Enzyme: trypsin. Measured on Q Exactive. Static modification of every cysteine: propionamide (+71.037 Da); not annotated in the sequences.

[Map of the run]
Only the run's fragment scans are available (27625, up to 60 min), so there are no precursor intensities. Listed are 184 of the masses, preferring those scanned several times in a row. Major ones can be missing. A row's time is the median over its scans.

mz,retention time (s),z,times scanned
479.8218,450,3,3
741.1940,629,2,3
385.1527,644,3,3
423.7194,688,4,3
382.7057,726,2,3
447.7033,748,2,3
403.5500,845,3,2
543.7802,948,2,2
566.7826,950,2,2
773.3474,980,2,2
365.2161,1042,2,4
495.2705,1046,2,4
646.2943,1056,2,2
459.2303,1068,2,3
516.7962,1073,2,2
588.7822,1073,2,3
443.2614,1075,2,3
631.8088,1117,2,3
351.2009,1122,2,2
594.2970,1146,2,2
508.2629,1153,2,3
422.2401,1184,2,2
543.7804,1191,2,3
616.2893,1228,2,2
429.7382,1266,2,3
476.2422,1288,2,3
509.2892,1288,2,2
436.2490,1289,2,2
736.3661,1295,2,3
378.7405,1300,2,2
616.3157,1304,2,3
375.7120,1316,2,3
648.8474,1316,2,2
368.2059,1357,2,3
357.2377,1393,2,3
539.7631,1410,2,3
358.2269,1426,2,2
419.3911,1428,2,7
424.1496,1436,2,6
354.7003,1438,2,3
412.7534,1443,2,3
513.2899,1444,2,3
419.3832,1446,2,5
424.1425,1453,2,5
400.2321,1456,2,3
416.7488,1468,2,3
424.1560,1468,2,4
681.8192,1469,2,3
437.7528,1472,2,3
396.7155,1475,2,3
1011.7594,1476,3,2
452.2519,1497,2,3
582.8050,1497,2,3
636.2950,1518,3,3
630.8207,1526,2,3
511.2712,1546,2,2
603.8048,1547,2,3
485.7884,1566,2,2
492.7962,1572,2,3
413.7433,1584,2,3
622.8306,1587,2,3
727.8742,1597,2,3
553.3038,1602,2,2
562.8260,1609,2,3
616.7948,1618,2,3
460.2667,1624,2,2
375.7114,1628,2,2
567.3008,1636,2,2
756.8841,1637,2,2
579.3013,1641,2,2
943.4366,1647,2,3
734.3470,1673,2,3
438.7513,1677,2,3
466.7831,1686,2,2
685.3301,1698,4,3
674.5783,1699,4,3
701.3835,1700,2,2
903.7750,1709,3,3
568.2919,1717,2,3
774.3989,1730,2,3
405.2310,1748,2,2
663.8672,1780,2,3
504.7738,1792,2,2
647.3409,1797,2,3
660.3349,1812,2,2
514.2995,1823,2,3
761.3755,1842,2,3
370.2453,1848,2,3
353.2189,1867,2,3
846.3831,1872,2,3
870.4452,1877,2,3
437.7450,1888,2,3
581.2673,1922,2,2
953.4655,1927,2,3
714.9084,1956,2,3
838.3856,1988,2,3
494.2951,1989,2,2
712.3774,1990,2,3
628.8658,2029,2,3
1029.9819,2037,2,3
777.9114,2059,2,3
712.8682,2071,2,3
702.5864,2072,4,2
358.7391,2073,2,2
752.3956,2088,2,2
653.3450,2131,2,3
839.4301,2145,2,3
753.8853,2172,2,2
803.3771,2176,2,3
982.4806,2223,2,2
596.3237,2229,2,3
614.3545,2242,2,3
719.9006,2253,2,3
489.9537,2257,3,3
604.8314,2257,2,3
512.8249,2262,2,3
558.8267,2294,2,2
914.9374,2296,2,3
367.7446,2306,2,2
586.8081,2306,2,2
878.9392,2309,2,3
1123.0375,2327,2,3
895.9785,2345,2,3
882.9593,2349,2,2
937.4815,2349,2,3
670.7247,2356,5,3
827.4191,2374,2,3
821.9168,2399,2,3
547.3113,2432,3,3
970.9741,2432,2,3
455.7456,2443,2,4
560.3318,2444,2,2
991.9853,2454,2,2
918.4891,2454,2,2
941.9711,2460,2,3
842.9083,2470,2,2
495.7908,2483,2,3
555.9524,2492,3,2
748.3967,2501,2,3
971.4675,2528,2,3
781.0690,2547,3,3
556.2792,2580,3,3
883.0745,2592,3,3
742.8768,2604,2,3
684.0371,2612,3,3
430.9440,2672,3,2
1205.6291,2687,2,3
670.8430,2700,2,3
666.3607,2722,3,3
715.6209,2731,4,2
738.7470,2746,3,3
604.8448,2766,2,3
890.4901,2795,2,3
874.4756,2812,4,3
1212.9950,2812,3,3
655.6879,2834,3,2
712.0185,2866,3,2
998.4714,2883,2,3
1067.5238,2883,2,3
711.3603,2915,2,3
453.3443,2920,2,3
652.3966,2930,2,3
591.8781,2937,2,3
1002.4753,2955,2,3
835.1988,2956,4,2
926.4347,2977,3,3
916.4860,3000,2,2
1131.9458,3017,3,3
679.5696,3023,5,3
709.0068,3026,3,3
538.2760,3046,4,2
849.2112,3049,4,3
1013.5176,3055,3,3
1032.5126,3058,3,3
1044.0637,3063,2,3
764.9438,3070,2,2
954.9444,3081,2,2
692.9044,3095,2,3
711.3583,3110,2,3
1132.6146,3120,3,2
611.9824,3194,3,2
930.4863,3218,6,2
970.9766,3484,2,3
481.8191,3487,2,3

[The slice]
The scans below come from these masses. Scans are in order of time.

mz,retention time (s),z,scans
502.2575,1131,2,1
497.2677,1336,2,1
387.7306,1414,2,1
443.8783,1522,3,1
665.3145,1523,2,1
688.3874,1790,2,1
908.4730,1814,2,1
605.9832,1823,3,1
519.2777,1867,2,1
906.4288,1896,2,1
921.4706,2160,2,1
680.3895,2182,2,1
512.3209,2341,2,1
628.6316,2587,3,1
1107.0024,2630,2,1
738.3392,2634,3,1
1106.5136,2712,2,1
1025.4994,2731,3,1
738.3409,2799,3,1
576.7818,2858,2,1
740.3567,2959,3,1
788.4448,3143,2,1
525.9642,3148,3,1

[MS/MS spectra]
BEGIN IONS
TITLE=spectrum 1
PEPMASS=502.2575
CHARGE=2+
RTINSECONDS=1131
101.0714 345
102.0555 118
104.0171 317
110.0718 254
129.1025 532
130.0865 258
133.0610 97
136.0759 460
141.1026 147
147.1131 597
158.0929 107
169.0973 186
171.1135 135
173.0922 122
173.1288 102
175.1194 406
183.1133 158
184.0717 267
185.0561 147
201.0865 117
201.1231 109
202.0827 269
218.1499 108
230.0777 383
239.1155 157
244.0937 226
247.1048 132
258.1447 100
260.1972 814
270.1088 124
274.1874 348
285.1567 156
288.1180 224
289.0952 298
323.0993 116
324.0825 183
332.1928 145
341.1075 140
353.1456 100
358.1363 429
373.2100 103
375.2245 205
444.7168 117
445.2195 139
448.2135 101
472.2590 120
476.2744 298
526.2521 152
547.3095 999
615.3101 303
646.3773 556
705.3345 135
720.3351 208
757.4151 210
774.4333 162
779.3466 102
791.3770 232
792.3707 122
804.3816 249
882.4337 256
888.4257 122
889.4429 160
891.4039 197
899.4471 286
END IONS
Fragment annotation: 147.11 -> y1 +K; 260.20 -> y2 +L; 375.22 -> y3 +D; 476.27 -> y4 +T; 547.31 -> y5 +A; 646.38 -> y6 +V; 774.43 -> y7 +Q; 230.08 -> b2 +ND; 358.14 -> b3 +Q; 129.10 -> y1-18; 130.09 -> y1-17; 757.42 -> y7-17; 341.11 -> b3-17; 202.08 -> a2; 270.11 -> int(ATD-18); 288.12 -> int(ATD); 101.07 -> Q immonium
Best candidate: NDQVATDLK
Confidence: 99%

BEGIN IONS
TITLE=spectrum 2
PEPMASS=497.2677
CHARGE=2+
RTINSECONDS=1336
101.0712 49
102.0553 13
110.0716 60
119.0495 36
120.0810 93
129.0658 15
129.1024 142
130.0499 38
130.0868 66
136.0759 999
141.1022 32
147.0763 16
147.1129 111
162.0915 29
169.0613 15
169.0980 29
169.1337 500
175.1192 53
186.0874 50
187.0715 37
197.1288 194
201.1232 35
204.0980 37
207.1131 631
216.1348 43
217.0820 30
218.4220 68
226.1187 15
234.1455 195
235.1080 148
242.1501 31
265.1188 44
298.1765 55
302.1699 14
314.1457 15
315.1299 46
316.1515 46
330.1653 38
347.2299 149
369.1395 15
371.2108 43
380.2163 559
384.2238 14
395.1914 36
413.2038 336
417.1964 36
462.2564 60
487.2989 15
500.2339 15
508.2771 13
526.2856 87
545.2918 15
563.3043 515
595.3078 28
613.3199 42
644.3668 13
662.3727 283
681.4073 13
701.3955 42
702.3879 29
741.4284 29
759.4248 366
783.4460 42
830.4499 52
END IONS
Fragment annotation: 147.11 -> y1 +K; 234.15 -> y2 +S; 347.23 -> y3 +I; 462.26 -> y4 +D; 563.30 -> y5 +T; 662.37 -> y6 +V; 759.42 -> y7 +P; 380.22 -> y7^2; 235.11 -> b2 +YA; 129.10 -> y1-18; 130.09 -> y1-17; 216.13 -> y2-18; 545.29 -> y5-18; 644.37 -> y6-18; 371.21 -> y7-18^2; 207.11 -> a2; 141.10 -> int(AP-28); 169.10 -> int(AP); 169.13 -> int(PV-28); 197.13 -> int(PV); 201.12 -> int(VT); 217.08 -> int(TD); 298.18 -> int(PVT); 316.15 -> int(VTD); 330.17 -> int(TDI); 413.20 -> int(PVTD); 417.20 -> int(TDIS); 526.29 -> int(PVTDI); 613.32 -> int(PVTDIS); 136.08 -> Y immonium
Best candidate: YAPVTDISK
Confidence: 99%

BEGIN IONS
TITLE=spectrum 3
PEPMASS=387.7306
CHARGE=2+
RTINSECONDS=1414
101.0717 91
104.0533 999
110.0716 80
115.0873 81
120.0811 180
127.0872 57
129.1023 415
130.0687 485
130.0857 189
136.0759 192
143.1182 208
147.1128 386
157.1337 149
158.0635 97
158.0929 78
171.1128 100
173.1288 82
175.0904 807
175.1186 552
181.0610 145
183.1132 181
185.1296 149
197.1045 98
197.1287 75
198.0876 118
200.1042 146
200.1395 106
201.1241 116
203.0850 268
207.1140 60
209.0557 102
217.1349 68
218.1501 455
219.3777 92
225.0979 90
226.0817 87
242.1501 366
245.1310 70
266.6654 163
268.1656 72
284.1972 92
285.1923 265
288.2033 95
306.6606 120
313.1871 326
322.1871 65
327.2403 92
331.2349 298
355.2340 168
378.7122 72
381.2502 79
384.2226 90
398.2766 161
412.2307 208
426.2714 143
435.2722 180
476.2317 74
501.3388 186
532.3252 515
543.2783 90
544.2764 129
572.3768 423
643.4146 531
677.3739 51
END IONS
Fragment annotation: 147.11 -> y1 +K; 218.15 -> y2 +A; 331.23 -> y3 +L; 501.34 -> y5 +GL; 572.38 -> y6 +A; 643.41 -> y7 +A; 203.09 -> b2 +MA; 129.10 -> y1-18; 130.09 -> y1-17; 200.14 -> y2-18; 201.12 -> y2-17; 175.09 -> a2; 200.10 -> int(AAG); 242.15 -> int(AGL); 284.20 -> int(GLL); 313.19 -> int(AAGL); 355.23 -> int(AGLL); 104.05 -> M immonium
Best candidate: MAAGLLAK
Confidence: 99%

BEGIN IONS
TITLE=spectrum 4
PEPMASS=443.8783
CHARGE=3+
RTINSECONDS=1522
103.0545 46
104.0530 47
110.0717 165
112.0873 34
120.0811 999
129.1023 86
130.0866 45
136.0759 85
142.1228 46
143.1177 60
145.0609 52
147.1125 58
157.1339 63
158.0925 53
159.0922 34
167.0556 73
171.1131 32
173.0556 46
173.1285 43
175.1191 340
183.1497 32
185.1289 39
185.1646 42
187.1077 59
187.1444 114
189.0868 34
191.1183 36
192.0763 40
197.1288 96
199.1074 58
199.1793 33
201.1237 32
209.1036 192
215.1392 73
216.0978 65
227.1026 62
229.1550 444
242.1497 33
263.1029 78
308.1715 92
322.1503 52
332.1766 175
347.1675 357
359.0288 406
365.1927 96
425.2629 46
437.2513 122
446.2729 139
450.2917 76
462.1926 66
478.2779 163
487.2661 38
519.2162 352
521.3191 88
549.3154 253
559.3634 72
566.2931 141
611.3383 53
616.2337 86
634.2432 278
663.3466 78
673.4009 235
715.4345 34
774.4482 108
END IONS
Fragment annotation: 175.12 -> y1 +R; 347.17 -> y3 +GD; 462.19 -> y4 +D; 519.22 -> y5 +G; 634.24 -> y6 +D; 209.10 -> b2 +AH; 308.17 -> b3 +V; 365.19 -> b4 +G; 478.28 -> b5 +L; 549.32 -> b6 +A; 158.09 -> y1-17; 616.23 -> y6-18; 521.32 -> a6; 143.12 -> int(GL-28); 145.06 -> int(DG-28); 157.13 -> int(LA-28); 171.11 -> int(GL); 173.06 -> int(DG); 185.13 -> int(LA); 242.15 -> int(GLA); 263.10 -> int(FD); 110.07 -> H immonium; 112.09 -> R-17 immonium; 120.08 -> F immonium
Best candidate: AHVGLAFDGDGDR
Confidence: 99%

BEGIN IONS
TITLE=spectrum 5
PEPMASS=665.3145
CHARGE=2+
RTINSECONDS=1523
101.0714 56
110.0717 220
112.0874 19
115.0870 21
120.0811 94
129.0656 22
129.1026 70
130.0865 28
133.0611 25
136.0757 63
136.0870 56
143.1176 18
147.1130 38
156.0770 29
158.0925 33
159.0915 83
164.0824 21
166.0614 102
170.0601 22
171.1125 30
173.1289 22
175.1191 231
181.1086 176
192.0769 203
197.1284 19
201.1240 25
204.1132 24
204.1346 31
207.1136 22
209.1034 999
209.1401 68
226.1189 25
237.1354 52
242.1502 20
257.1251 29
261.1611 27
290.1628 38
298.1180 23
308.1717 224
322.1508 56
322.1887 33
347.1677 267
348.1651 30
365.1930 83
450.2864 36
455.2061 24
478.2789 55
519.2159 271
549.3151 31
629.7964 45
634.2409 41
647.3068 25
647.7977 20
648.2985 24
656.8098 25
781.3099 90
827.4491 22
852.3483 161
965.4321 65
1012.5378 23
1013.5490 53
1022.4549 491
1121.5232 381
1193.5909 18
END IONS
Same neutral mass as scan 4, at another charge and at about the same time. The peaks in common include scan 4's b3, b4, b5, b6, y1, y3, y5 and y6.
Fragment annotation: 175.12 -> y1 +R; 347.17 -> y3 +GD; 519.22 -> y5 +GD; 634.24 -> y6 +D; 781.31 -> y7 +F; 852.35 -> y8 +A; 965.43 -> y9 +L; 1022.45 -> y10 +G; 1121.52 -> y11 +V; 629.80 -> y12^2 +H; 209.10 -> b2 +AH; 308.17 -> b3 +V; 365.19 -> b4 +G; 478.28 -> b5 +L; 549.32 -> b6 +A; 158.09 -> y1-17; 290.16 -> b3-18; 181.11 -> a2; 143.12 -> int(GL-28); 171.11 -> int(GL); 209.14 -> int(HV-28); 237.14 -> int(HV); 242.15 -> int(GLA); 110.07 -> H immonium; 112.09 -> R-17 immonium; 120.08 -> F immonium
Best candidate: AHVGLAFDGDGDR
Confidence: 99%

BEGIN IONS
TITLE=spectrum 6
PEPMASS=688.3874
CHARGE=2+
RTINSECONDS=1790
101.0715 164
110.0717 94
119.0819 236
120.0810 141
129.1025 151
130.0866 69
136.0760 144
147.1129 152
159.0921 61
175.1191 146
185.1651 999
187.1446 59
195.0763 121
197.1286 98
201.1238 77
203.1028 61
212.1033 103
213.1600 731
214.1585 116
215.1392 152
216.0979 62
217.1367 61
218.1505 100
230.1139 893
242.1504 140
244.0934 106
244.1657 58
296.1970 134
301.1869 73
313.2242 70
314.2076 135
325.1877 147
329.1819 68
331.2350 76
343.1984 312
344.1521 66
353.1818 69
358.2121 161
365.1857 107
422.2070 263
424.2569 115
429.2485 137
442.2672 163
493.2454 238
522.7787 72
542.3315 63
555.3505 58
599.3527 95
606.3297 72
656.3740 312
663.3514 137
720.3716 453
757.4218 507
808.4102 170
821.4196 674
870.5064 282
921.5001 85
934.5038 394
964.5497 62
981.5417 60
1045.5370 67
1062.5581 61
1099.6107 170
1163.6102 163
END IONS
Fragment annotation: 147.11 -> y1 +K; 218.15 -> y2 +A; 365.19 -> y3 +M(ox); 422.21 -> y4 +G; 493.25 -> y5 +A; 606.33 -> y6 +L; 663.35 -> y7 +G; 720.37 -> y8 +G; 821.42 -> y9 +T; 934.50 -> y10 +L; 1062.56 -> y11 +Q; 1163.61 -> y12 +T; 213.16 -> b2 +VI; 314.21 -> b3 +T; 442.27 -> b4 +Q; 555.35 -> b5 +L; 129.10 -> y1-18; 130.09 -> y1-17; 201.12 -> y2-17; 301.19 -> y3-64; 429.25 -> y5-64; 542.33 -> y6-64; 599.35 -> y7-64; 656.37 -> y8-64; 757.42 -> y9-64; 870.51 -> y10-64; 1045.54 -> y11-17; 522.78 -> y11-18^2; 1099.61 -> y12-64; 296.20 -> b3-18; 424.26 -> b4-18; 185.17 -> a2; 187.14 -> int(IT-28); 197.13 -> int(IT-18); 212.10 -> int(TQ-18); 215.14 -> int(IT); 216.10 -> int(TGG); 230.11 -> int(TQ); 242.15 -> int(QL); 325.19 -> int(ITQ-18); 329.18 -> int(LTGG); 343.20 -> int(ITQ); 101.07 -> Q immonium
Best candidate: VITQLTGGLAGM(ox)AK
Confidence: 99%

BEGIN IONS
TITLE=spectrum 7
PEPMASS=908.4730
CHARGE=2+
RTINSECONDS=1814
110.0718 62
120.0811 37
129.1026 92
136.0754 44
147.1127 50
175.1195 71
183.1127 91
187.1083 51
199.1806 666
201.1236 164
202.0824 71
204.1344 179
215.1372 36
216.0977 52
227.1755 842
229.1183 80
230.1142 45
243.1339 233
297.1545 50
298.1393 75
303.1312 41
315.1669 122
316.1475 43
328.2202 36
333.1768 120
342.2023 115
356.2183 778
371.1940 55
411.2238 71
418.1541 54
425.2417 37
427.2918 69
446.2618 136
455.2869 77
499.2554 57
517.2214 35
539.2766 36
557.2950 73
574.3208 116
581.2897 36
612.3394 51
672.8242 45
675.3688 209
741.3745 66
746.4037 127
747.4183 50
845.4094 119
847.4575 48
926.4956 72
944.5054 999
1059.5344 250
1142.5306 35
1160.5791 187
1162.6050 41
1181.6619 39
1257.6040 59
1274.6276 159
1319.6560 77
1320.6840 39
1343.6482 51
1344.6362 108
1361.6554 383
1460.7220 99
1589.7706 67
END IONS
Fragment annotation: 147.11 -> y1 +K; 204.13 -> y2 +G; 333.18 -> y3 +E; 446.26 -> y4 +L; 574.32 -> y5 +Q; 675.37 -> y6 +T; 746.40 -> y7 +A; 847.46 -> y8 +T; 944.51 -> y9 +P; 1059.53 -> y10 +D; 1160.58 -> y11 +T; 1274.63 -> y12 +N; 1361.66 -> y13 +S; 1460.72 -> y14 +V; 1589.77 -> y15 +E; 227.18 -> b2 +IL; 356.22 -> b3 +E; 455.29 -> b4 +V; 129.10 -> y1-18; 187.11 -> y2-17; 315.17 -> y3-18; 316.15 -> y3-17; 557.30 -> y5-17; 926.50 -> y9-18; 1257.60 -> y12-17; 1343.65 -> y13-18; 1344.64 -> y13-17; 672.82 -> y13-17^2; 199.18 -> a2; 328.22 -> a3; 427.29 -> a4; 201.12 -> int(EV-28); 202.08 -> int(SN); 215.14 -> int(LE-28); 216.10 -> int(NT); 229.12 -> int(EV); 230.11 -> int(TQ); 243.13 -> int(LE); 303.13 -> int(SNT); 342.20 -> int(LEV); 371.19 -> int(QLE); 418.15 -> int(SNTD); 499.26 -> int(PTATQ); 612.34 -> int(PTATQL)
Best candidate: ILEVSNTDPTATQLEGK
Confidence: 99%

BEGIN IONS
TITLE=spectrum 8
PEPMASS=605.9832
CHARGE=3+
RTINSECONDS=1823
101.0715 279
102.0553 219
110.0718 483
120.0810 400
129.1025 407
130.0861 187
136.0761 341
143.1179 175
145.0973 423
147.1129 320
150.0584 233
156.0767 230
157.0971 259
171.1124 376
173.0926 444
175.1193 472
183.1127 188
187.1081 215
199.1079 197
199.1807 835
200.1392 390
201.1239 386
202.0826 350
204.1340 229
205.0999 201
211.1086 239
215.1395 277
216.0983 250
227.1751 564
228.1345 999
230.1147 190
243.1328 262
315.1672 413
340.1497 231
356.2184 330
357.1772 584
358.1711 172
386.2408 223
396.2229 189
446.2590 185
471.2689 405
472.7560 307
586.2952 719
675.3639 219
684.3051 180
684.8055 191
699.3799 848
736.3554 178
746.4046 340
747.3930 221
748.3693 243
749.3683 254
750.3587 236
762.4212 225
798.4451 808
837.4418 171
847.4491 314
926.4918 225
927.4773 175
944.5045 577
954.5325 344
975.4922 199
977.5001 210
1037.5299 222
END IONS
The same neutral mass as scan 7, at another charge and at about the same time. The peaks in common include scan 7's b3, y1, y2, y4, y6, y7, y8 and y9.
Fragment annotation: 147.11 -> y1 +K; 204.13 -> y2 +G; 446.26 -> y4 +LE; 675.36 -> y6 +TQ; 746.40 -> y7 +A; 847.45 -> y8 +T; 944.50 -> y9 +P; 472.76 -> y9^2; 227.18 -> b2 +IL; 356.22 -> b3 +E; 129.10 -> y1-18; 130.09 -> y1-17; 187.11 -> y2-17; 315.17 -> y3-18; 926.49 -> y9-18; 927.48 -> y9-17; 199.18 -> a2; 101.07 -> Q immonium; 102.06 -> E immonium
Best candidate: ILEVSNTDPTATQLEGK
Confidence: 99%

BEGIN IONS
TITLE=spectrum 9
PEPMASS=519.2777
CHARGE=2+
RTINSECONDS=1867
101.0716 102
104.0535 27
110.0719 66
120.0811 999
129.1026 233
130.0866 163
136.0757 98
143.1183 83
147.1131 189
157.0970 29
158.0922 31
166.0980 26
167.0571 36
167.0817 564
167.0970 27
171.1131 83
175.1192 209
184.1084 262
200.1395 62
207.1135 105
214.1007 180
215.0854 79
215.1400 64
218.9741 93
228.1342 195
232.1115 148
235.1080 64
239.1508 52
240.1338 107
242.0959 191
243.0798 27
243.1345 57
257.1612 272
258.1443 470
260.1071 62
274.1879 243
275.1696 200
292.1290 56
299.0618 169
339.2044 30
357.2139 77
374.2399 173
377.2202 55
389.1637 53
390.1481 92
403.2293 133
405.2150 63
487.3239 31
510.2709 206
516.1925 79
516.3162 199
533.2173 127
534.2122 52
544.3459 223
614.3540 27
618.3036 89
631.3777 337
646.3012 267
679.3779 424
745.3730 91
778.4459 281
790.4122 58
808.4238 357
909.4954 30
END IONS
Fragment annotation: 147.11 -> y1 +K; 275.17 -> y2 +Q; 374.24 -> y3 +V; 487.32 -> y4 +L; 544.35 -> y5 +G; 631.38 -> y6 +S; 778.45 -> y7 +F; 909.50 -> y8 +M; 260.11 -> b2 +QM; 129.10 -> y1-18; 130.09 -> y1-17; 257.16 -> y2-18; 258.14 -> y2-17; 357.21 -> y3-17; 614.35 -> y6-17; 242.10 -> b2-18; 243.08 -> b2-17; 389.16 -> b3-18; 390.15 -> b3-17; 533.22 -> b5-18; 646.30 -> b6-18; 745.37 -> b7-18; 101.07 -> a1; 232.11 -> a2; 510.27 -> parent-18^2; 143.12 -> int(GL-28); 171.11 -> int(GL); 200.14 -> int(VQ-28); 207.11 -> int(FS-28); 228.13 -> int(VQ); 235.11 -> int(FS); 292.13 -> int(FSG); 405.22 -> int(FSGL); 104.05 -> M immonium; 120.08 -> F immonium
Best candidate: QMFSGLVQK
Confidence: 99%

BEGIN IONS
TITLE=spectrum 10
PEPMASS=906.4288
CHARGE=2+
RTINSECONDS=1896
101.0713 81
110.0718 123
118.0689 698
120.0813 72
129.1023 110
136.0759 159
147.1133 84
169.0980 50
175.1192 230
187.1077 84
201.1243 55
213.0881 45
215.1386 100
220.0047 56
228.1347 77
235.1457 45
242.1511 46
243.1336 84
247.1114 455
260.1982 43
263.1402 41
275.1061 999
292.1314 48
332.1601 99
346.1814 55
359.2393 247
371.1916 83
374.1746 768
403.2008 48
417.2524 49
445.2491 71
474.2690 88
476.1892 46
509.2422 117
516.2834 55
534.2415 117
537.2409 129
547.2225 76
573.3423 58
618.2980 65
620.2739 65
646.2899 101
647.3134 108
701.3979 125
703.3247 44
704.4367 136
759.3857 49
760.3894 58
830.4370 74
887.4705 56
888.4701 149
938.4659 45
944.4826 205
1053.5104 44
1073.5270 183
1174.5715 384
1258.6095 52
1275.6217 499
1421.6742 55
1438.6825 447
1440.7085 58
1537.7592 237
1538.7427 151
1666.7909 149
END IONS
Fragment annotation: no assignments
Best candidate: no peptide assigned

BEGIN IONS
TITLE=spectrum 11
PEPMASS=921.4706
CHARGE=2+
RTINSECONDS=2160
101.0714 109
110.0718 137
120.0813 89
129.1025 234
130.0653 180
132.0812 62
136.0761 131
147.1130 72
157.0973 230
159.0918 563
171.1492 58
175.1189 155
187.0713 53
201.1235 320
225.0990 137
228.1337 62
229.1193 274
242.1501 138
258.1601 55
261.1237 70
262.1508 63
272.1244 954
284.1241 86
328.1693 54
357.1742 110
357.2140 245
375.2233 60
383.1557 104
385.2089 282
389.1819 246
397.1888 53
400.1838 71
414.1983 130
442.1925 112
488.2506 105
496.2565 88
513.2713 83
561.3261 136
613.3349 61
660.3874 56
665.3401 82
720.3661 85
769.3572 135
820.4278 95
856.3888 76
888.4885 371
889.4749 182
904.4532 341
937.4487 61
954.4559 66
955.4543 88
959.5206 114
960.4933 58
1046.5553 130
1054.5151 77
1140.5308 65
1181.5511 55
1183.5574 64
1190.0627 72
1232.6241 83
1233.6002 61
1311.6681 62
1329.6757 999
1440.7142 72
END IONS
Fragment annotation: 147.11 -> y1 +K; 375.22 -> y3 +VE; 561.33 -> y5 +SV; 660.39 -> y6 +V; 888.49 -> y8 +PM; 959.52 -> y9 +A; 1046.56 -> y10 +S; 1232.62 -> y12 +GE; 1329.68 -> y13 +P; 665.34 -> y13^2; 157.10 -> b2 +GV; 272.12 -> b3 +D; 385.21 -> b4 +L; 513.27 -> b5 +Q; 954.46 -> b10; 357.21 -> y3-18; 1311.67 -> y13-18; 1440.71 -> y14-17; 720.37 -> y14-18^2; 129.10 -> a2; 187.07 -> int(GE); 201.12 -> int(DL-28); 229.12 -> int(DL); 242.15 -> int(LQ); 284.12 -> int(PGE); 328.17 -> int(PMV); 442.19 -> int(PGESA); 613.33 -> int(PMVSVV); 101.07 -> Q immonium
Best candidate: GVDLQPGESAPMVSVVEK
Confidence: 99%

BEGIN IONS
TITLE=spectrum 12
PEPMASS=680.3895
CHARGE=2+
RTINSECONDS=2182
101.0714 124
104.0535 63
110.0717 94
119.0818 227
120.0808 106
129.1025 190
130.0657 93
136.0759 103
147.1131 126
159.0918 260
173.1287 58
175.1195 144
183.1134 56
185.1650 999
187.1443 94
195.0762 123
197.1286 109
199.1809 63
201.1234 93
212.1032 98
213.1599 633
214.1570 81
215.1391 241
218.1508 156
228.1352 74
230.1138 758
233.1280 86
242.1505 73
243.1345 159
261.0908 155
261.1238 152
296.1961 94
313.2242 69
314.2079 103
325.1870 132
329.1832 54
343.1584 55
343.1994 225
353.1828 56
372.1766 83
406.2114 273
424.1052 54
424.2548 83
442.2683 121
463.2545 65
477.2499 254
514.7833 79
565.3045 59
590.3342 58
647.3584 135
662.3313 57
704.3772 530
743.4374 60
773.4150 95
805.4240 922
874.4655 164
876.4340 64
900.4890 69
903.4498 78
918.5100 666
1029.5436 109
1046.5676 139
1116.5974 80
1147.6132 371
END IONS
Relative to scan 6, the neutral mass is about 16.00 Da lighter. Recurring here: scan 6's b2, b3, b4, y1 and y2. Moved by the same mass: scan 6's y4 to 406.21, y5 to 477.25, y6 to 590.33, y7 to 647.36, y8 to 704.38.
Fragment annotation: 147.11 -> y1 +K; 218.15 -> y2 +A; 406.21 -> y4 +GM; 477.25 -> y5 +A; 590.33 -> y6 +L; 647.36 -> y7 +G; 704.38 -> y8 +G; 805.42 -> y9 +T; 918.51 -> y10 +L; 1046.57 -> y11 +Q; 1147.61 -> y12 +T; 213.16 -> b2 +VI; 314.21 -> b3 +T; 442.27 -> b4 +Q; 129.10 -> y1-18; 201.12 -> y2-17; 1029.54 -> y11-17; 514.78 -> y11-18^2; 565.30 -> y12-18^2; 296.20 -> b3-18; 424.25 -> b4-18; 185.17 -> a2; 187.14 -> int(IT-28); 197.13 -> int(IT-18); 212.10 -> int(TQ-18); 214.16 -> int(QL-28); 215.14 -> int(IT); 228.14 -> int(GGL); 230.11 -> int(TQ); 242.15 -> int(QL); 325.19 -> int(ITQ-18); 329.18 -> int(LTGG); 343.20 -> int(ITQ); 101.07 -> Q immonium; 104.05 -> M immonium
Best candidate: VITQLTGGLAGMAK
Confidence: 99%

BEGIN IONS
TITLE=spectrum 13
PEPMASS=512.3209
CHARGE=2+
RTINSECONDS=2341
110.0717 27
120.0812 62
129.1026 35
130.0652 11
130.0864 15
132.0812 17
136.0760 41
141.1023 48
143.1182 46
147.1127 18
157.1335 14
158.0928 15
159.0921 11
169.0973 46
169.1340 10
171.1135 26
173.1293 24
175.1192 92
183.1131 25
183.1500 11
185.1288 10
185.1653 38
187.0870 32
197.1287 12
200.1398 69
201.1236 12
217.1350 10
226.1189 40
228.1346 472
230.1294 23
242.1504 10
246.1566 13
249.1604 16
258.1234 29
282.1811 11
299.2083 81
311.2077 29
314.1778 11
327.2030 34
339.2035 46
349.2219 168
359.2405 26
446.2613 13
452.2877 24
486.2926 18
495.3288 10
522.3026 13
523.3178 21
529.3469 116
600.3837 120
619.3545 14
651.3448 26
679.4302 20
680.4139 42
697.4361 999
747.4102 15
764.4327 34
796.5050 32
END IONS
Fragment annotation: 175.12 -> y1 +R; 246.16 -> y2 +A; 359.24 -> y3 +L; 529.35 -> y5 +GL; 600.38 -> y6 +A; 697.44 -> y7 +P; 349.22 -> y7^2; 796.51 -> y8 +V; 228.13 -> b3 +GGL; 327.20 -> b4 +V; 158.09 -> y1-17; 680.41 -> y7-17; 200.14 -> a3; 299.21 -> a4; 141.10 -> int(PA-28); 143.12 -> int(GL-28); 157.13 -> int(LA-28); 169.10 -> int(PA); 169.13 -> int(VP-28); 171.11 -> int(GL); 185.13 -> int(LA); 197.13 -> int(VP); 226.12 -> int(PAG); 242.15 -> int(AGL); 339.20 -> int(PAGL); 452.29 -> int(PAGLL)
Best candidate: GGLVPAGLLAR
Confidence: 75%
Next best: GGLVPAGILAR (prob. 25%)

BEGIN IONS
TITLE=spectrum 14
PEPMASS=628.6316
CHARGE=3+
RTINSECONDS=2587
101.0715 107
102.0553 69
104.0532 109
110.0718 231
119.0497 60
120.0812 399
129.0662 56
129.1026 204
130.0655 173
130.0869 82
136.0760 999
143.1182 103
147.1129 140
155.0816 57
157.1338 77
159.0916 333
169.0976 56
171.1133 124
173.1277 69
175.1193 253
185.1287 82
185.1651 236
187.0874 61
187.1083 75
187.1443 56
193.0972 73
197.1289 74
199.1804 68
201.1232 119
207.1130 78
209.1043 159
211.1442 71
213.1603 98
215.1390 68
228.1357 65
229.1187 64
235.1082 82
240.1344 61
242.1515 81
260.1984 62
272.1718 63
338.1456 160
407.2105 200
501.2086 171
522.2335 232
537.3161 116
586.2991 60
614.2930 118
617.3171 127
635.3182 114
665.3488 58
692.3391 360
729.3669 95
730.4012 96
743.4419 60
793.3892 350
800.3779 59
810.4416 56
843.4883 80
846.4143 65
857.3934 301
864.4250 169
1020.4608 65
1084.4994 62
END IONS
Fragment annotation: 175.12 -> y1 +R; 407.21 -> y3 +MT; 522.23 -> y4 +D; 635.32 -> y5 +L; 692.34 -> y6 +G; 793.39 -> y7 +T; 864.43 -> y8 +A; 1084.50 -> y10 +GY; 209.10 -> b2 +AH; 338.15 -> b3 +E; 501.21 -> b4 +Y; 614.29 -> b5 +I; 800.38 -> b6 +W; 857.39 -> b7 +G; 1020.46 -> b8 +Y; 846.41 -> y8-18; 586.30 -> a5; 143.12 -> int(GL-28); 171.11 -> int(GL); 201.12 -> int(LD-28); 207.11 -> int(YA-28); 229.12 -> int(LD); 235.11 -> int(YA); 102.06 -> E immonium; 104.05 -> M immonium; 110.07 -> H immonium; 136.08 -> Y immonium; 159.09 -> W immonium
Best candidate: AHEYIWGYATGLDMTR
Confidence: 99%

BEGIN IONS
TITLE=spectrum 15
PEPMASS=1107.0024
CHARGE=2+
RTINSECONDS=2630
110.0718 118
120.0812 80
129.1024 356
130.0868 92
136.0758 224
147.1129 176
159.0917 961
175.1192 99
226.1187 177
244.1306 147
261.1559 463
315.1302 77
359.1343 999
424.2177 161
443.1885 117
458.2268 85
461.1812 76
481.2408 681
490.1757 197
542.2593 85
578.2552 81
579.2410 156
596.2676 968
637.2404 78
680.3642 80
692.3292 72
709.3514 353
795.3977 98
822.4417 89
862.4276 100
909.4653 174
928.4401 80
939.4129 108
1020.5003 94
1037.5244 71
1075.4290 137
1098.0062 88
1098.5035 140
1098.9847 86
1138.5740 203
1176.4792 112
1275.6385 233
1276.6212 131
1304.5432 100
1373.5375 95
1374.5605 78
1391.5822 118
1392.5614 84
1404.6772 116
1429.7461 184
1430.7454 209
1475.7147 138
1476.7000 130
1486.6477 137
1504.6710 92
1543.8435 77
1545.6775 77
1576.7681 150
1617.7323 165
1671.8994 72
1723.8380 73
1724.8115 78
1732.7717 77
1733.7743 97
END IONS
Fragment annotation: 147.11 -> y1 +K; 261.16 -> y2 +N; 424.22 -> y3 +Y; 481.24 -> y4 +G; 596.27 -> y5 +N(deam); 709.35 -> y6 +L; 822.44 -> y7 +I; 909.47 -> y8 +S; 1037.52 -> y9 +Q; 1138.57 -> y10 +T; 1275.64 -> y11 +H; 1404.68 -> y12 +E; 1475.71 -> y13 +A; 1576.77 -> y14 +T; 1723.84 -> y15 +F; 862.43 -> y15^2; 359.13 -> b3 +DGW; 490.18 -> b4 +M; 637.24 -> b5 +F; 1075.43 -> b9; 1176.48 -> b10 +T; 1304.54 -> b11 +Q; 1391.58 -> b12 +S; 1504.67 -> b13 +I; 1617.73 -> b14 +L; 1732.77 -> b15 +N(deam); 129.10 -> y1-18; 130.09 -> y1-17; 244.13 -> y2-17; 579.24 -> y5-17; 692.33 -> y6-17; 1020.50 -> y9-17; 1373.54 -> b12-18; 1374.56 -> b12-17; 1486.65 -> b13-18; 1098.01 -> parent-18^2; 1098.50 -> parent-17^2; 110.07 -> H immonium; 120.08 -> F immonium; 136.08 -> Y immonium; 159.09 -> W immonium; 1733.77 -> b15 isotope
Best candidate: DGWMFTAEHTQSILN(deam)GYNK
Confidence: 99%

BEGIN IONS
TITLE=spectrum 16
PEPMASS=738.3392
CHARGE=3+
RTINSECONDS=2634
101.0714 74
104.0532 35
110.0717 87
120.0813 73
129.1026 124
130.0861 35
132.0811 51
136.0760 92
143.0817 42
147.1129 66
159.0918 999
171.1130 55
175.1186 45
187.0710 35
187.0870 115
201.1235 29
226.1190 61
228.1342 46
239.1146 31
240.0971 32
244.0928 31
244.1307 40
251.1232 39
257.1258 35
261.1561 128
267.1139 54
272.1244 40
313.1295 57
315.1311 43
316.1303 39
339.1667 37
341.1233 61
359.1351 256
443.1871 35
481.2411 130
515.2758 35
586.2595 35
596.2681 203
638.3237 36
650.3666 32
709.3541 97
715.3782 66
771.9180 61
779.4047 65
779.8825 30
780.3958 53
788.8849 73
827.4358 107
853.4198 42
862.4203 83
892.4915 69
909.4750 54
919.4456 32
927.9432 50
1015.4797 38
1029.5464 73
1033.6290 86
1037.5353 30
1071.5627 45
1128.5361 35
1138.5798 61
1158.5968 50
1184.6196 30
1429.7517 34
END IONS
Same neutral mass as scan 15, at another charge and at about the same time. The peaks in common include scan 15's y2, y4, y5, y6, y8, y9, y10 and y15^2.
Fragment annotation: 147.11 -> y1 +K; 261.16 -> y2 +N; 481.24 -> y4 +GY; 596.27 -> y5 +N(deam); 709.35 -> y6 +L; 909.48 -> y8 +SI; 1037.54 -> y9 +Q; 1138.58 -> y10 +T; 638.32 -> y11^2 +H; 788.88 -> y14^2 +TAE; 862.42 -> y15^2 +F; 927.94 -> y16^2 +M; 359.14 -> b3 +DGW; 129.10 -> y1-18; 130.09 -> y1-17; 244.13 -> y2-17; 779.88 -> y14-18^2; 853.42 -> y15-18^2; 341.12 -> b3-18; 201.12 -> int(SI); 239.11 -> int(HT); 101.07 -> Q immonium; 104.05 -> M immonium; 110.07 -> H immonium; 120.08 -> F immonium; 136.08 -> Y immonium; 159.09 -> W immonium
Best candidate: DGWMFTAEHTQSILN(deam)GYNK
Confidence: 99%

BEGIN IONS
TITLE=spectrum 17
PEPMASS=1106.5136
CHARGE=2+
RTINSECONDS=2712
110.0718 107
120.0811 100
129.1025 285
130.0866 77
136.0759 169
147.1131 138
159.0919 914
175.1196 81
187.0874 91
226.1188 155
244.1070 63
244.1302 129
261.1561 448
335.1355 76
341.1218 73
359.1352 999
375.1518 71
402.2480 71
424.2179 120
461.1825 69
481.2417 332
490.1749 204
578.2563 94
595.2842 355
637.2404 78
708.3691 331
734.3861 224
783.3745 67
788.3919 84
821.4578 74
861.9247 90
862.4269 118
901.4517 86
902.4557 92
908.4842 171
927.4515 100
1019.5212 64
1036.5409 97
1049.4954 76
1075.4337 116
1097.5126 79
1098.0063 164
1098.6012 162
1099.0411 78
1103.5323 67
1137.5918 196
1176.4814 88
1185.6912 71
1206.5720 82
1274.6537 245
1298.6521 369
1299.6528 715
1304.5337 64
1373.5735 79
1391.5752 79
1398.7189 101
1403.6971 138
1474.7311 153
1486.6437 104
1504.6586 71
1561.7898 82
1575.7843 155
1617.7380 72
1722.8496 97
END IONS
Relative to scan 15, the neutral mass is about 0.98 Da lighter. The peaks in common include scan 15's b11, b12, b13, b14, y1, y2, y3 and y4. Shifted by that mass: scan 15's y5 to 595.28, y6 to 708.37, y7 to 821.46, y8 to 908.48, y9 to 1036.54.
Fragment annotation: 147.11 -> y1 +K; 261.16 -> y2 +N; 424.22 -> y3 +Y; 481.24 -> y4 +G; 595.28 -> y5 +N; 708.37 -> y6 +L; 821.46 -> y7 +I; 908.48 -> y8 +S; 1036.54 -> y9 +Q; 1137.59 -> y10 +T; 1274.65 -> y11 +H; 1403.70 -> y12 +E; 1474.73 -> y13 +A; 1575.78 -> y14 +T; 788.39 -> y14^2; 1722.85 -> y15 +F; 861.92 -> y15^2; 927.45 -> y16^2 +M; 359.14 -> b3 +DGW; 490.17 -> b4 +M; 637.24 -> b5 +F; 1075.43 -> b9; 1176.48 -> b10 +T; 1304.53 -> b11 +Q; 1391.58 -> b12 +S; 1504.66 -> b13 +I; 1617.74 -> b14 +L; 129.10 -> y1-18; 130.09 -> y1-17; 244.13 -> y2-17; 578.26 -> y5-17; 1019.52 -> y9-17; 341.12 -> b3-18; 1373.57 -> b12-18; 1486.64 -> b13-18; 1097.51 -> parent-18^2; 1098.01 -> parent-17^2; 244.11 -> int(GW); 335.14 -> int(NGY); 375.15 -> int(GWM); 110.07 -> H immonium; 120.08 -> F immonium; 136.08 -> Y immonium; 159.09 -> W immonium; 862.43 -> y15^2 isotope
Best candidate: DGWMFTAEHTQSILNGYNK
Confidence: 99%

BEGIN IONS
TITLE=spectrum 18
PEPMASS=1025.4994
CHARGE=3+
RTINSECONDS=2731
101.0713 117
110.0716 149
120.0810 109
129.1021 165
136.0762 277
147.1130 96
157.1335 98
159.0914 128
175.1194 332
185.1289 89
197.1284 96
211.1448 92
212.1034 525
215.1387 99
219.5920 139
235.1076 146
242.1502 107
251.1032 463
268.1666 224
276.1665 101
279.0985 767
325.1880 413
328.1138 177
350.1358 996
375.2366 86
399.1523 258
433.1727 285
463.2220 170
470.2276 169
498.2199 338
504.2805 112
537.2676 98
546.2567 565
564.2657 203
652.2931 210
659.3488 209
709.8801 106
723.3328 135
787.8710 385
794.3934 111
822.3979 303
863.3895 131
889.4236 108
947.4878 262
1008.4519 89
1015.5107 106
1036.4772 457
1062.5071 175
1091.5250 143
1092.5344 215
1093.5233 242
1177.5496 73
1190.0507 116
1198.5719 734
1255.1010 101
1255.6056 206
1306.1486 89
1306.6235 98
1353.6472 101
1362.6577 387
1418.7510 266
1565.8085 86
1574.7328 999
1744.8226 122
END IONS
Fragment annotation: 175.12 -> y1 +R; 276.17 -> y2 +T; 375.24 -> y3 +V; 504.28 -> y4 +E; 947.49 -> y8; 1062.51 -> y9 +D; 1177.55 -> y10 +D; 1362.66 -> y12 +GK; 1574.73 -> y14 +PD; 787.87 -> y14^2; 1744.82 -> y16 +AV; 1036.48 -> y19^2 +PDD; 1198.57 -> y22^2 +PNL; 1255.10 -> y23^2 +L; 279.10 -> b2 +DY; 350.14 -> b3 +A; 463.22 -> b4 +L; 564.27 -> b5 +T; 1190.05 -> y22-17^2; 1353.65 -> y25-17^2; 546.26 -> b5-18; 659.35 -> b6-18; 251.10 -> a2; 157.13 -> int(AL-28); 185.13 -> int(AL); 197.13 -> int(VP); 211.14 -> int(LP); 212.10 -> int(PN); 215.14 -> int(LT); 235.11 -> int(YA); 268.17 -> int(AVP); 325.19 -> int(LPN); 328.11 -> int(PDD); 399.15 -> int(PDDA); 498.22 -> int(PDDAV); 537.27 -> int(PNLPD); 652.29 -> int(PNLPDD); 136.08 -> Y immonium; 1255.61 -> y23^2 isotope
Best candidate: DYALTLPNLPDDAVPDGKDDSENLEVTR at M+2
Confidence: 98%

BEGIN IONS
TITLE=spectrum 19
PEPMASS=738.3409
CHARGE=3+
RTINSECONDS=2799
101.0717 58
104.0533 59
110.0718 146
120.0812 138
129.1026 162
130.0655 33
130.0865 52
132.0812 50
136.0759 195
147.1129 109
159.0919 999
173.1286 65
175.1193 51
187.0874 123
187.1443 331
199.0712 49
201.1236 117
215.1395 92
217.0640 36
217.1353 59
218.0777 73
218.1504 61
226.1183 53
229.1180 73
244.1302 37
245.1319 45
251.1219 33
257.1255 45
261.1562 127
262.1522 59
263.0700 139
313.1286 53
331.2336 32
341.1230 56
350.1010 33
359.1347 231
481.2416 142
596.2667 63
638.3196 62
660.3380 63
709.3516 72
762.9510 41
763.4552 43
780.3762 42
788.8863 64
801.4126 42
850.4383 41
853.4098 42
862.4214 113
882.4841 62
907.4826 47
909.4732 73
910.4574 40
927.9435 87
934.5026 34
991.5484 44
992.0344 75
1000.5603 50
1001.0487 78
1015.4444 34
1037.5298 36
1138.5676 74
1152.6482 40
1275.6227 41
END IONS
Same precursor as scan 16, but 3 min later. Shared peaks include that scan's y6, y8, y9, y10, y11^2, y14^2, y15^2 and y16^2.
Fragment annotation: 147.11 -> y1 +K; 261.16 -> y2 +N; 481.24 -> y4 +GY; 596.27 -> y5 +N(deam); 709.35 -> y6 +L; 909.47 -> y8 +SI; 1037.53 -> y9 +Q; 1138.57 -> y10 +T; 1275.62 -> y11 +H; 638.32 -> y11^2; 788.89 -> y14^2 +TAE; 862.42 -> y15^2 +F; 927.94 -> y16^2 +M; 359.13 -> b3 +DGW; 129.10 -> y1-18; 130.09 -> y1-17; 244.13 -> y2-17; 780.38 -> y14-17^2; 853.41 -> y15-18^2; 341.12 -> b3-18; 173.13 -> int(SI-28); 201.12 -> int(SI); 229.12 -> int(LN(deam)); 101.07 -> Q immonium; 104.05 -> M immonium; 110.07 -> H immonium; 120.08 -> F immonium; 136.08 -> Y immonium; 159.09 -> W immonium
Best candidate: DGWMFTAEHTQSILN(deam)GYNK
Confidence: 99%

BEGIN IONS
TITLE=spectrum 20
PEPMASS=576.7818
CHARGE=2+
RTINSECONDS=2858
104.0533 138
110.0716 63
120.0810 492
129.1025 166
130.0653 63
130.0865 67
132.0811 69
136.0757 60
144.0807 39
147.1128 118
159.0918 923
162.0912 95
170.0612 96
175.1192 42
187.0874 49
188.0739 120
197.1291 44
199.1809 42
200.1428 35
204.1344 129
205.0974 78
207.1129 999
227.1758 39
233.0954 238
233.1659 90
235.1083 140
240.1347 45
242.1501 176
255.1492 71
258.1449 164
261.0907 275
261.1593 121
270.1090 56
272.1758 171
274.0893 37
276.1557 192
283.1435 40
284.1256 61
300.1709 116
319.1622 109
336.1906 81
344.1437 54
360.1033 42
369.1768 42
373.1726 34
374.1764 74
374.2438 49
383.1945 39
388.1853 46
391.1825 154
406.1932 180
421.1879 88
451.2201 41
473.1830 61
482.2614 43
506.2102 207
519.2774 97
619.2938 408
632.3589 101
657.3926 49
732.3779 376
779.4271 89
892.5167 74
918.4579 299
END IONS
Fragment annotation: 147.11 -> y1 +K; 276.16 -> y2 +E; 391.18 -> y3 +D; 506.21 -> y4 +D; 619.29 -> y5 +L; 732.38 -> y6 +L; 918.46 -> y7 +W; 235.11 -> b2 +SF; 421.19 -> b3 +W; 129.10 -> y1-18; 130.09 -> y1-17; 258.14 -> y2-18; 373.17 -> y3-18; 451.22 -> y7-17^2; 207.11 -> a2; 199.18 -> int(LL-28); 227.18 -> int(LL); 272.18 -> int(WL-28); 300.17 -> int(WL); 344.14 -> int(LDD); 360.10 -> int(DDE); 120.08 -> F immonium; 159.09 -> W immonium
Best candidate: SFWLLDDEK
Confidence: 99%

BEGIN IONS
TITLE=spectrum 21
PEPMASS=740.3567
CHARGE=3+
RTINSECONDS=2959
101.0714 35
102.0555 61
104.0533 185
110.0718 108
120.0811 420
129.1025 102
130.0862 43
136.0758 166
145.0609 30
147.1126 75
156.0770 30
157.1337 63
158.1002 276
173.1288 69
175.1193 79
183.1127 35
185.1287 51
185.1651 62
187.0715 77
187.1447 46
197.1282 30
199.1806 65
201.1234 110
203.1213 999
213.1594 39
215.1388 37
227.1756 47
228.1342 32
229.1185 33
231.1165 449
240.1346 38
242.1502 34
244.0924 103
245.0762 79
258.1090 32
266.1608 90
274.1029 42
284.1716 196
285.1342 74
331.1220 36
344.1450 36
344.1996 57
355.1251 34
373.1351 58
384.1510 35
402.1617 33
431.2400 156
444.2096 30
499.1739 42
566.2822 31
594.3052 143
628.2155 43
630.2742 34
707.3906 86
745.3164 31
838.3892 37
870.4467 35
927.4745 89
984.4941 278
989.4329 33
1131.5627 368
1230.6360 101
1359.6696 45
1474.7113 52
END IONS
Fragment annotation: 147.11 -> y1 +K; 284.17 -> y2 +H; 594.31 -> y4 +YF; 707.39 -> y5 +L; 870.45 -> y6 +Y; 927.47 -> y7 +G; 984.49 -> y8 +G; 1131.56 -> y9 +F; 566.28 -> y9^2; 1230.64 -> y10 +V; 1359.67 -> y11 +E; 1474.71 -> y12 +D; 231.12 -> b2 +MV; 344.20 -> b3 +L; 431.24 -> b4 +S; 989.43 -> b10; 129.10 -> y1-18; 130.09 -> y1-17; 266.16 -> y2-18; 203.12 -> a2; 145.06 -> int(SG); 173.13 -> int(LS-28); 183.11 -> int(LS-18); 185.17 -> int(VL-28); 187.07 -> int(GE); 201.12 -> int(LS); 213.16 -> int(VL); 229.12 -> int(EV); 244.09 -> int(GEG); 245.08 -> int(DE); 258.11 -> int(EGA); 274.10 -> int(SGE); 285.13 -> int(FH); 344.15 -> int(DEV); 373.14 -> int(EGAD); 102.06 -> E immonium; 104.05 -> M immonium; 110.07 -> H immonium; 120.08 -> F immonium; 136.08 -> Y immonium
Best candidate: MVLSGEGADEVFGGYLYFHK
Confidence: 99%

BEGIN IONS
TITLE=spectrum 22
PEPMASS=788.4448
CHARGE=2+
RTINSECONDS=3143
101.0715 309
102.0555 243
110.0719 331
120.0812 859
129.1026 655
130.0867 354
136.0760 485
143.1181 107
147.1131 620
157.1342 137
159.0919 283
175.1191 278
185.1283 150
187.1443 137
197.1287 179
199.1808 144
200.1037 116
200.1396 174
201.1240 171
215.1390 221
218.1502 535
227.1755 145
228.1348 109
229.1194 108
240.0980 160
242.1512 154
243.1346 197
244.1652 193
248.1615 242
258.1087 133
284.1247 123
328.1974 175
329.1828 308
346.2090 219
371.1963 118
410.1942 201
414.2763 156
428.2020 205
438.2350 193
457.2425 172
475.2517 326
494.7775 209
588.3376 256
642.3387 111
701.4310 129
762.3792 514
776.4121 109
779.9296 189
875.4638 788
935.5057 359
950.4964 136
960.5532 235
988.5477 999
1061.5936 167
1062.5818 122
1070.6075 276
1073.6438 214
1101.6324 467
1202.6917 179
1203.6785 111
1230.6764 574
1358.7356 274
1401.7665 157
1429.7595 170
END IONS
Fragment annotation: 147.11 -> y1 +K; 218.15 -> y2 +A; 346.21 -> y3 +Q; 475.25 -> y4 +E; 588.34 -> y5 +I; 762.38 -> b6; 875.46 -> b7 +I; 438.24 -> b7^2; 988.55 -> b8 +I; 494.78 -> b8^2; 1101.63 -> b9 +I; 1230.68 -> b10 +E; 1358.74 -> b11 +Q; 1429.76 -> b12 +A; 129.10 -> y1-18; 130.09 -> y1-17; 200.14 -> y2-18; 201.12 -> y2-17; 328.20 -> y3-18; 329.18 -> y3-17; 457.24 -> y4-18; 960.55 -> a8; 1073.64 -> a9; 1401.77 -> a12; 779.93 -> parent-17^2; 199.18 -> int(II-28); 200.10 -> int(QA); 215.14 -> int(LE-28); 227.18 -> int(II); 240.10 -> int(EQ-18); 243.13 -> int(LE); 258.11 -> int(EQ); 371.20 -> int(IEQ); 101.07 -> Q immonium; 102.06 -> E immonium; 120.08 -> F immonium
Best candidate: TRDFLEIIIEQAK
Confidence: 99%

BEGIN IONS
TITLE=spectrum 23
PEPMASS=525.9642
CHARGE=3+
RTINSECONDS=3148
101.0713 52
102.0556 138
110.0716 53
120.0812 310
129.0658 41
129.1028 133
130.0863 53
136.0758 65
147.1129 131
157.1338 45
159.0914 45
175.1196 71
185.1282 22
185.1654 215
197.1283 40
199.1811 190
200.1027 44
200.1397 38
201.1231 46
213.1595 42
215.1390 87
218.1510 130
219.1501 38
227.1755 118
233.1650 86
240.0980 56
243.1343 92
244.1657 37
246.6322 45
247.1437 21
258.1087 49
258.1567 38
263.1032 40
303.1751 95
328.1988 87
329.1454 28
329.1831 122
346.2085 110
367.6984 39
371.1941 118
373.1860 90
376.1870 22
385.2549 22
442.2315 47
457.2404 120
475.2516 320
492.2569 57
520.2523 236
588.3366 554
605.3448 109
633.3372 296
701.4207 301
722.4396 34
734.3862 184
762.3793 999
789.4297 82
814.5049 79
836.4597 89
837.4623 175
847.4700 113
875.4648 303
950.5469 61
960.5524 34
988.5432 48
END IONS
The same neutral mass as scan 22, in a different charge state and at about the same time. The peaks in common include scan 22's b6, b7, b8, y1, y2, y3, y4 and y5.
Fragment annotation: 147.11 -> y1 +K; 218.15 -> y2 +A; 346.21 -> y3 +Q; 475.25 -> y4 +E; 588.34 -> y5 +I; 701.42 -> y6 +I; 814.50 -> y7 +I; 258.16 -> b2 +TR; 373.19 -> b3 +D; 520.25 -> b4 +F; 633.34 -> b5 +L; 762.38 -> b6 +E; 875.46 -> b7 +I; 988.54 -> b8 +I; 129.10 -> y1-18; 130.09 -> y1-17; 200.14 -> y2-18; 201.12 -> y2-17; 328.20 -> y3-18; 329.18 -> y3-17; 457.24 -> y4-18; 492.26 -> a4; 605.34 -> a5; 734.39 -> a6; 847.47 -> a7; 960.55 -> a8; 199.18 -> int(II-28); 200.10 -> int(QA); 215.14 -> int(LE-28); 227.18 -> int(II); 240.10 -> int(EQ-18); 243.13 -> int(LE); 258.11 -> int(EQ); 263.10 -> int(DF); 329.15 -> int(EQA); 371.19 -> int(IEQ); 376.19 -> int(DFL); 442.23 -> int(IEQA); 101.07 -> Q immonium; 102.06 -> E immonium; 120.08 -> F immonium
Best candidate: TRDFLEIIIEQAK
Confidence: 99%

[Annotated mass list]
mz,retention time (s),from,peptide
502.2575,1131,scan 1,NDQVATDLK
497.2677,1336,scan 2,YAPVTDISK
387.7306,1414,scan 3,MAAGLLAK
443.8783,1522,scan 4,AHVGLAFDGDGDR
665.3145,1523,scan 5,AHVGLAFDGDGDR
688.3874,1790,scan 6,VITQLTGGLAGM(ox)AK
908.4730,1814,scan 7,ILEVSNTDPTATQLEGK
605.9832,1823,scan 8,ILEVSNTDPTATQLEGK
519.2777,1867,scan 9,QMFSGLVQK
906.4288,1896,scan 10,not assigned
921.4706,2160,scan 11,GVDLQPGESAPMVSVVEK
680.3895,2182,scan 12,VITQLTGGLAGMAK
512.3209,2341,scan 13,GGLVPAGLLAR (I or L uncertain)
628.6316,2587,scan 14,AHEYIWGYATGLDMTR
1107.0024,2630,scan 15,DGWMFTAEHTQSILN(deam)GYNK
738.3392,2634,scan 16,DGWMFTAEHTQSILN(deam)GYNK
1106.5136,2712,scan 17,DGWMFTAEHTQSILNGYNK
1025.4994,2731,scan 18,DYALTLPNLPDDAVPDGKDDSENLEVTR at M+2
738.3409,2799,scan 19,DGWMFTAEHTQSILN(deam)GYNK
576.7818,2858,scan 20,SFWLLDDEK
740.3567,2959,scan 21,MVLSGEGADEVFGGYLYFHK
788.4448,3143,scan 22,TRDFLEIIIEQAK
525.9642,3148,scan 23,TRDFLEIIIEQAK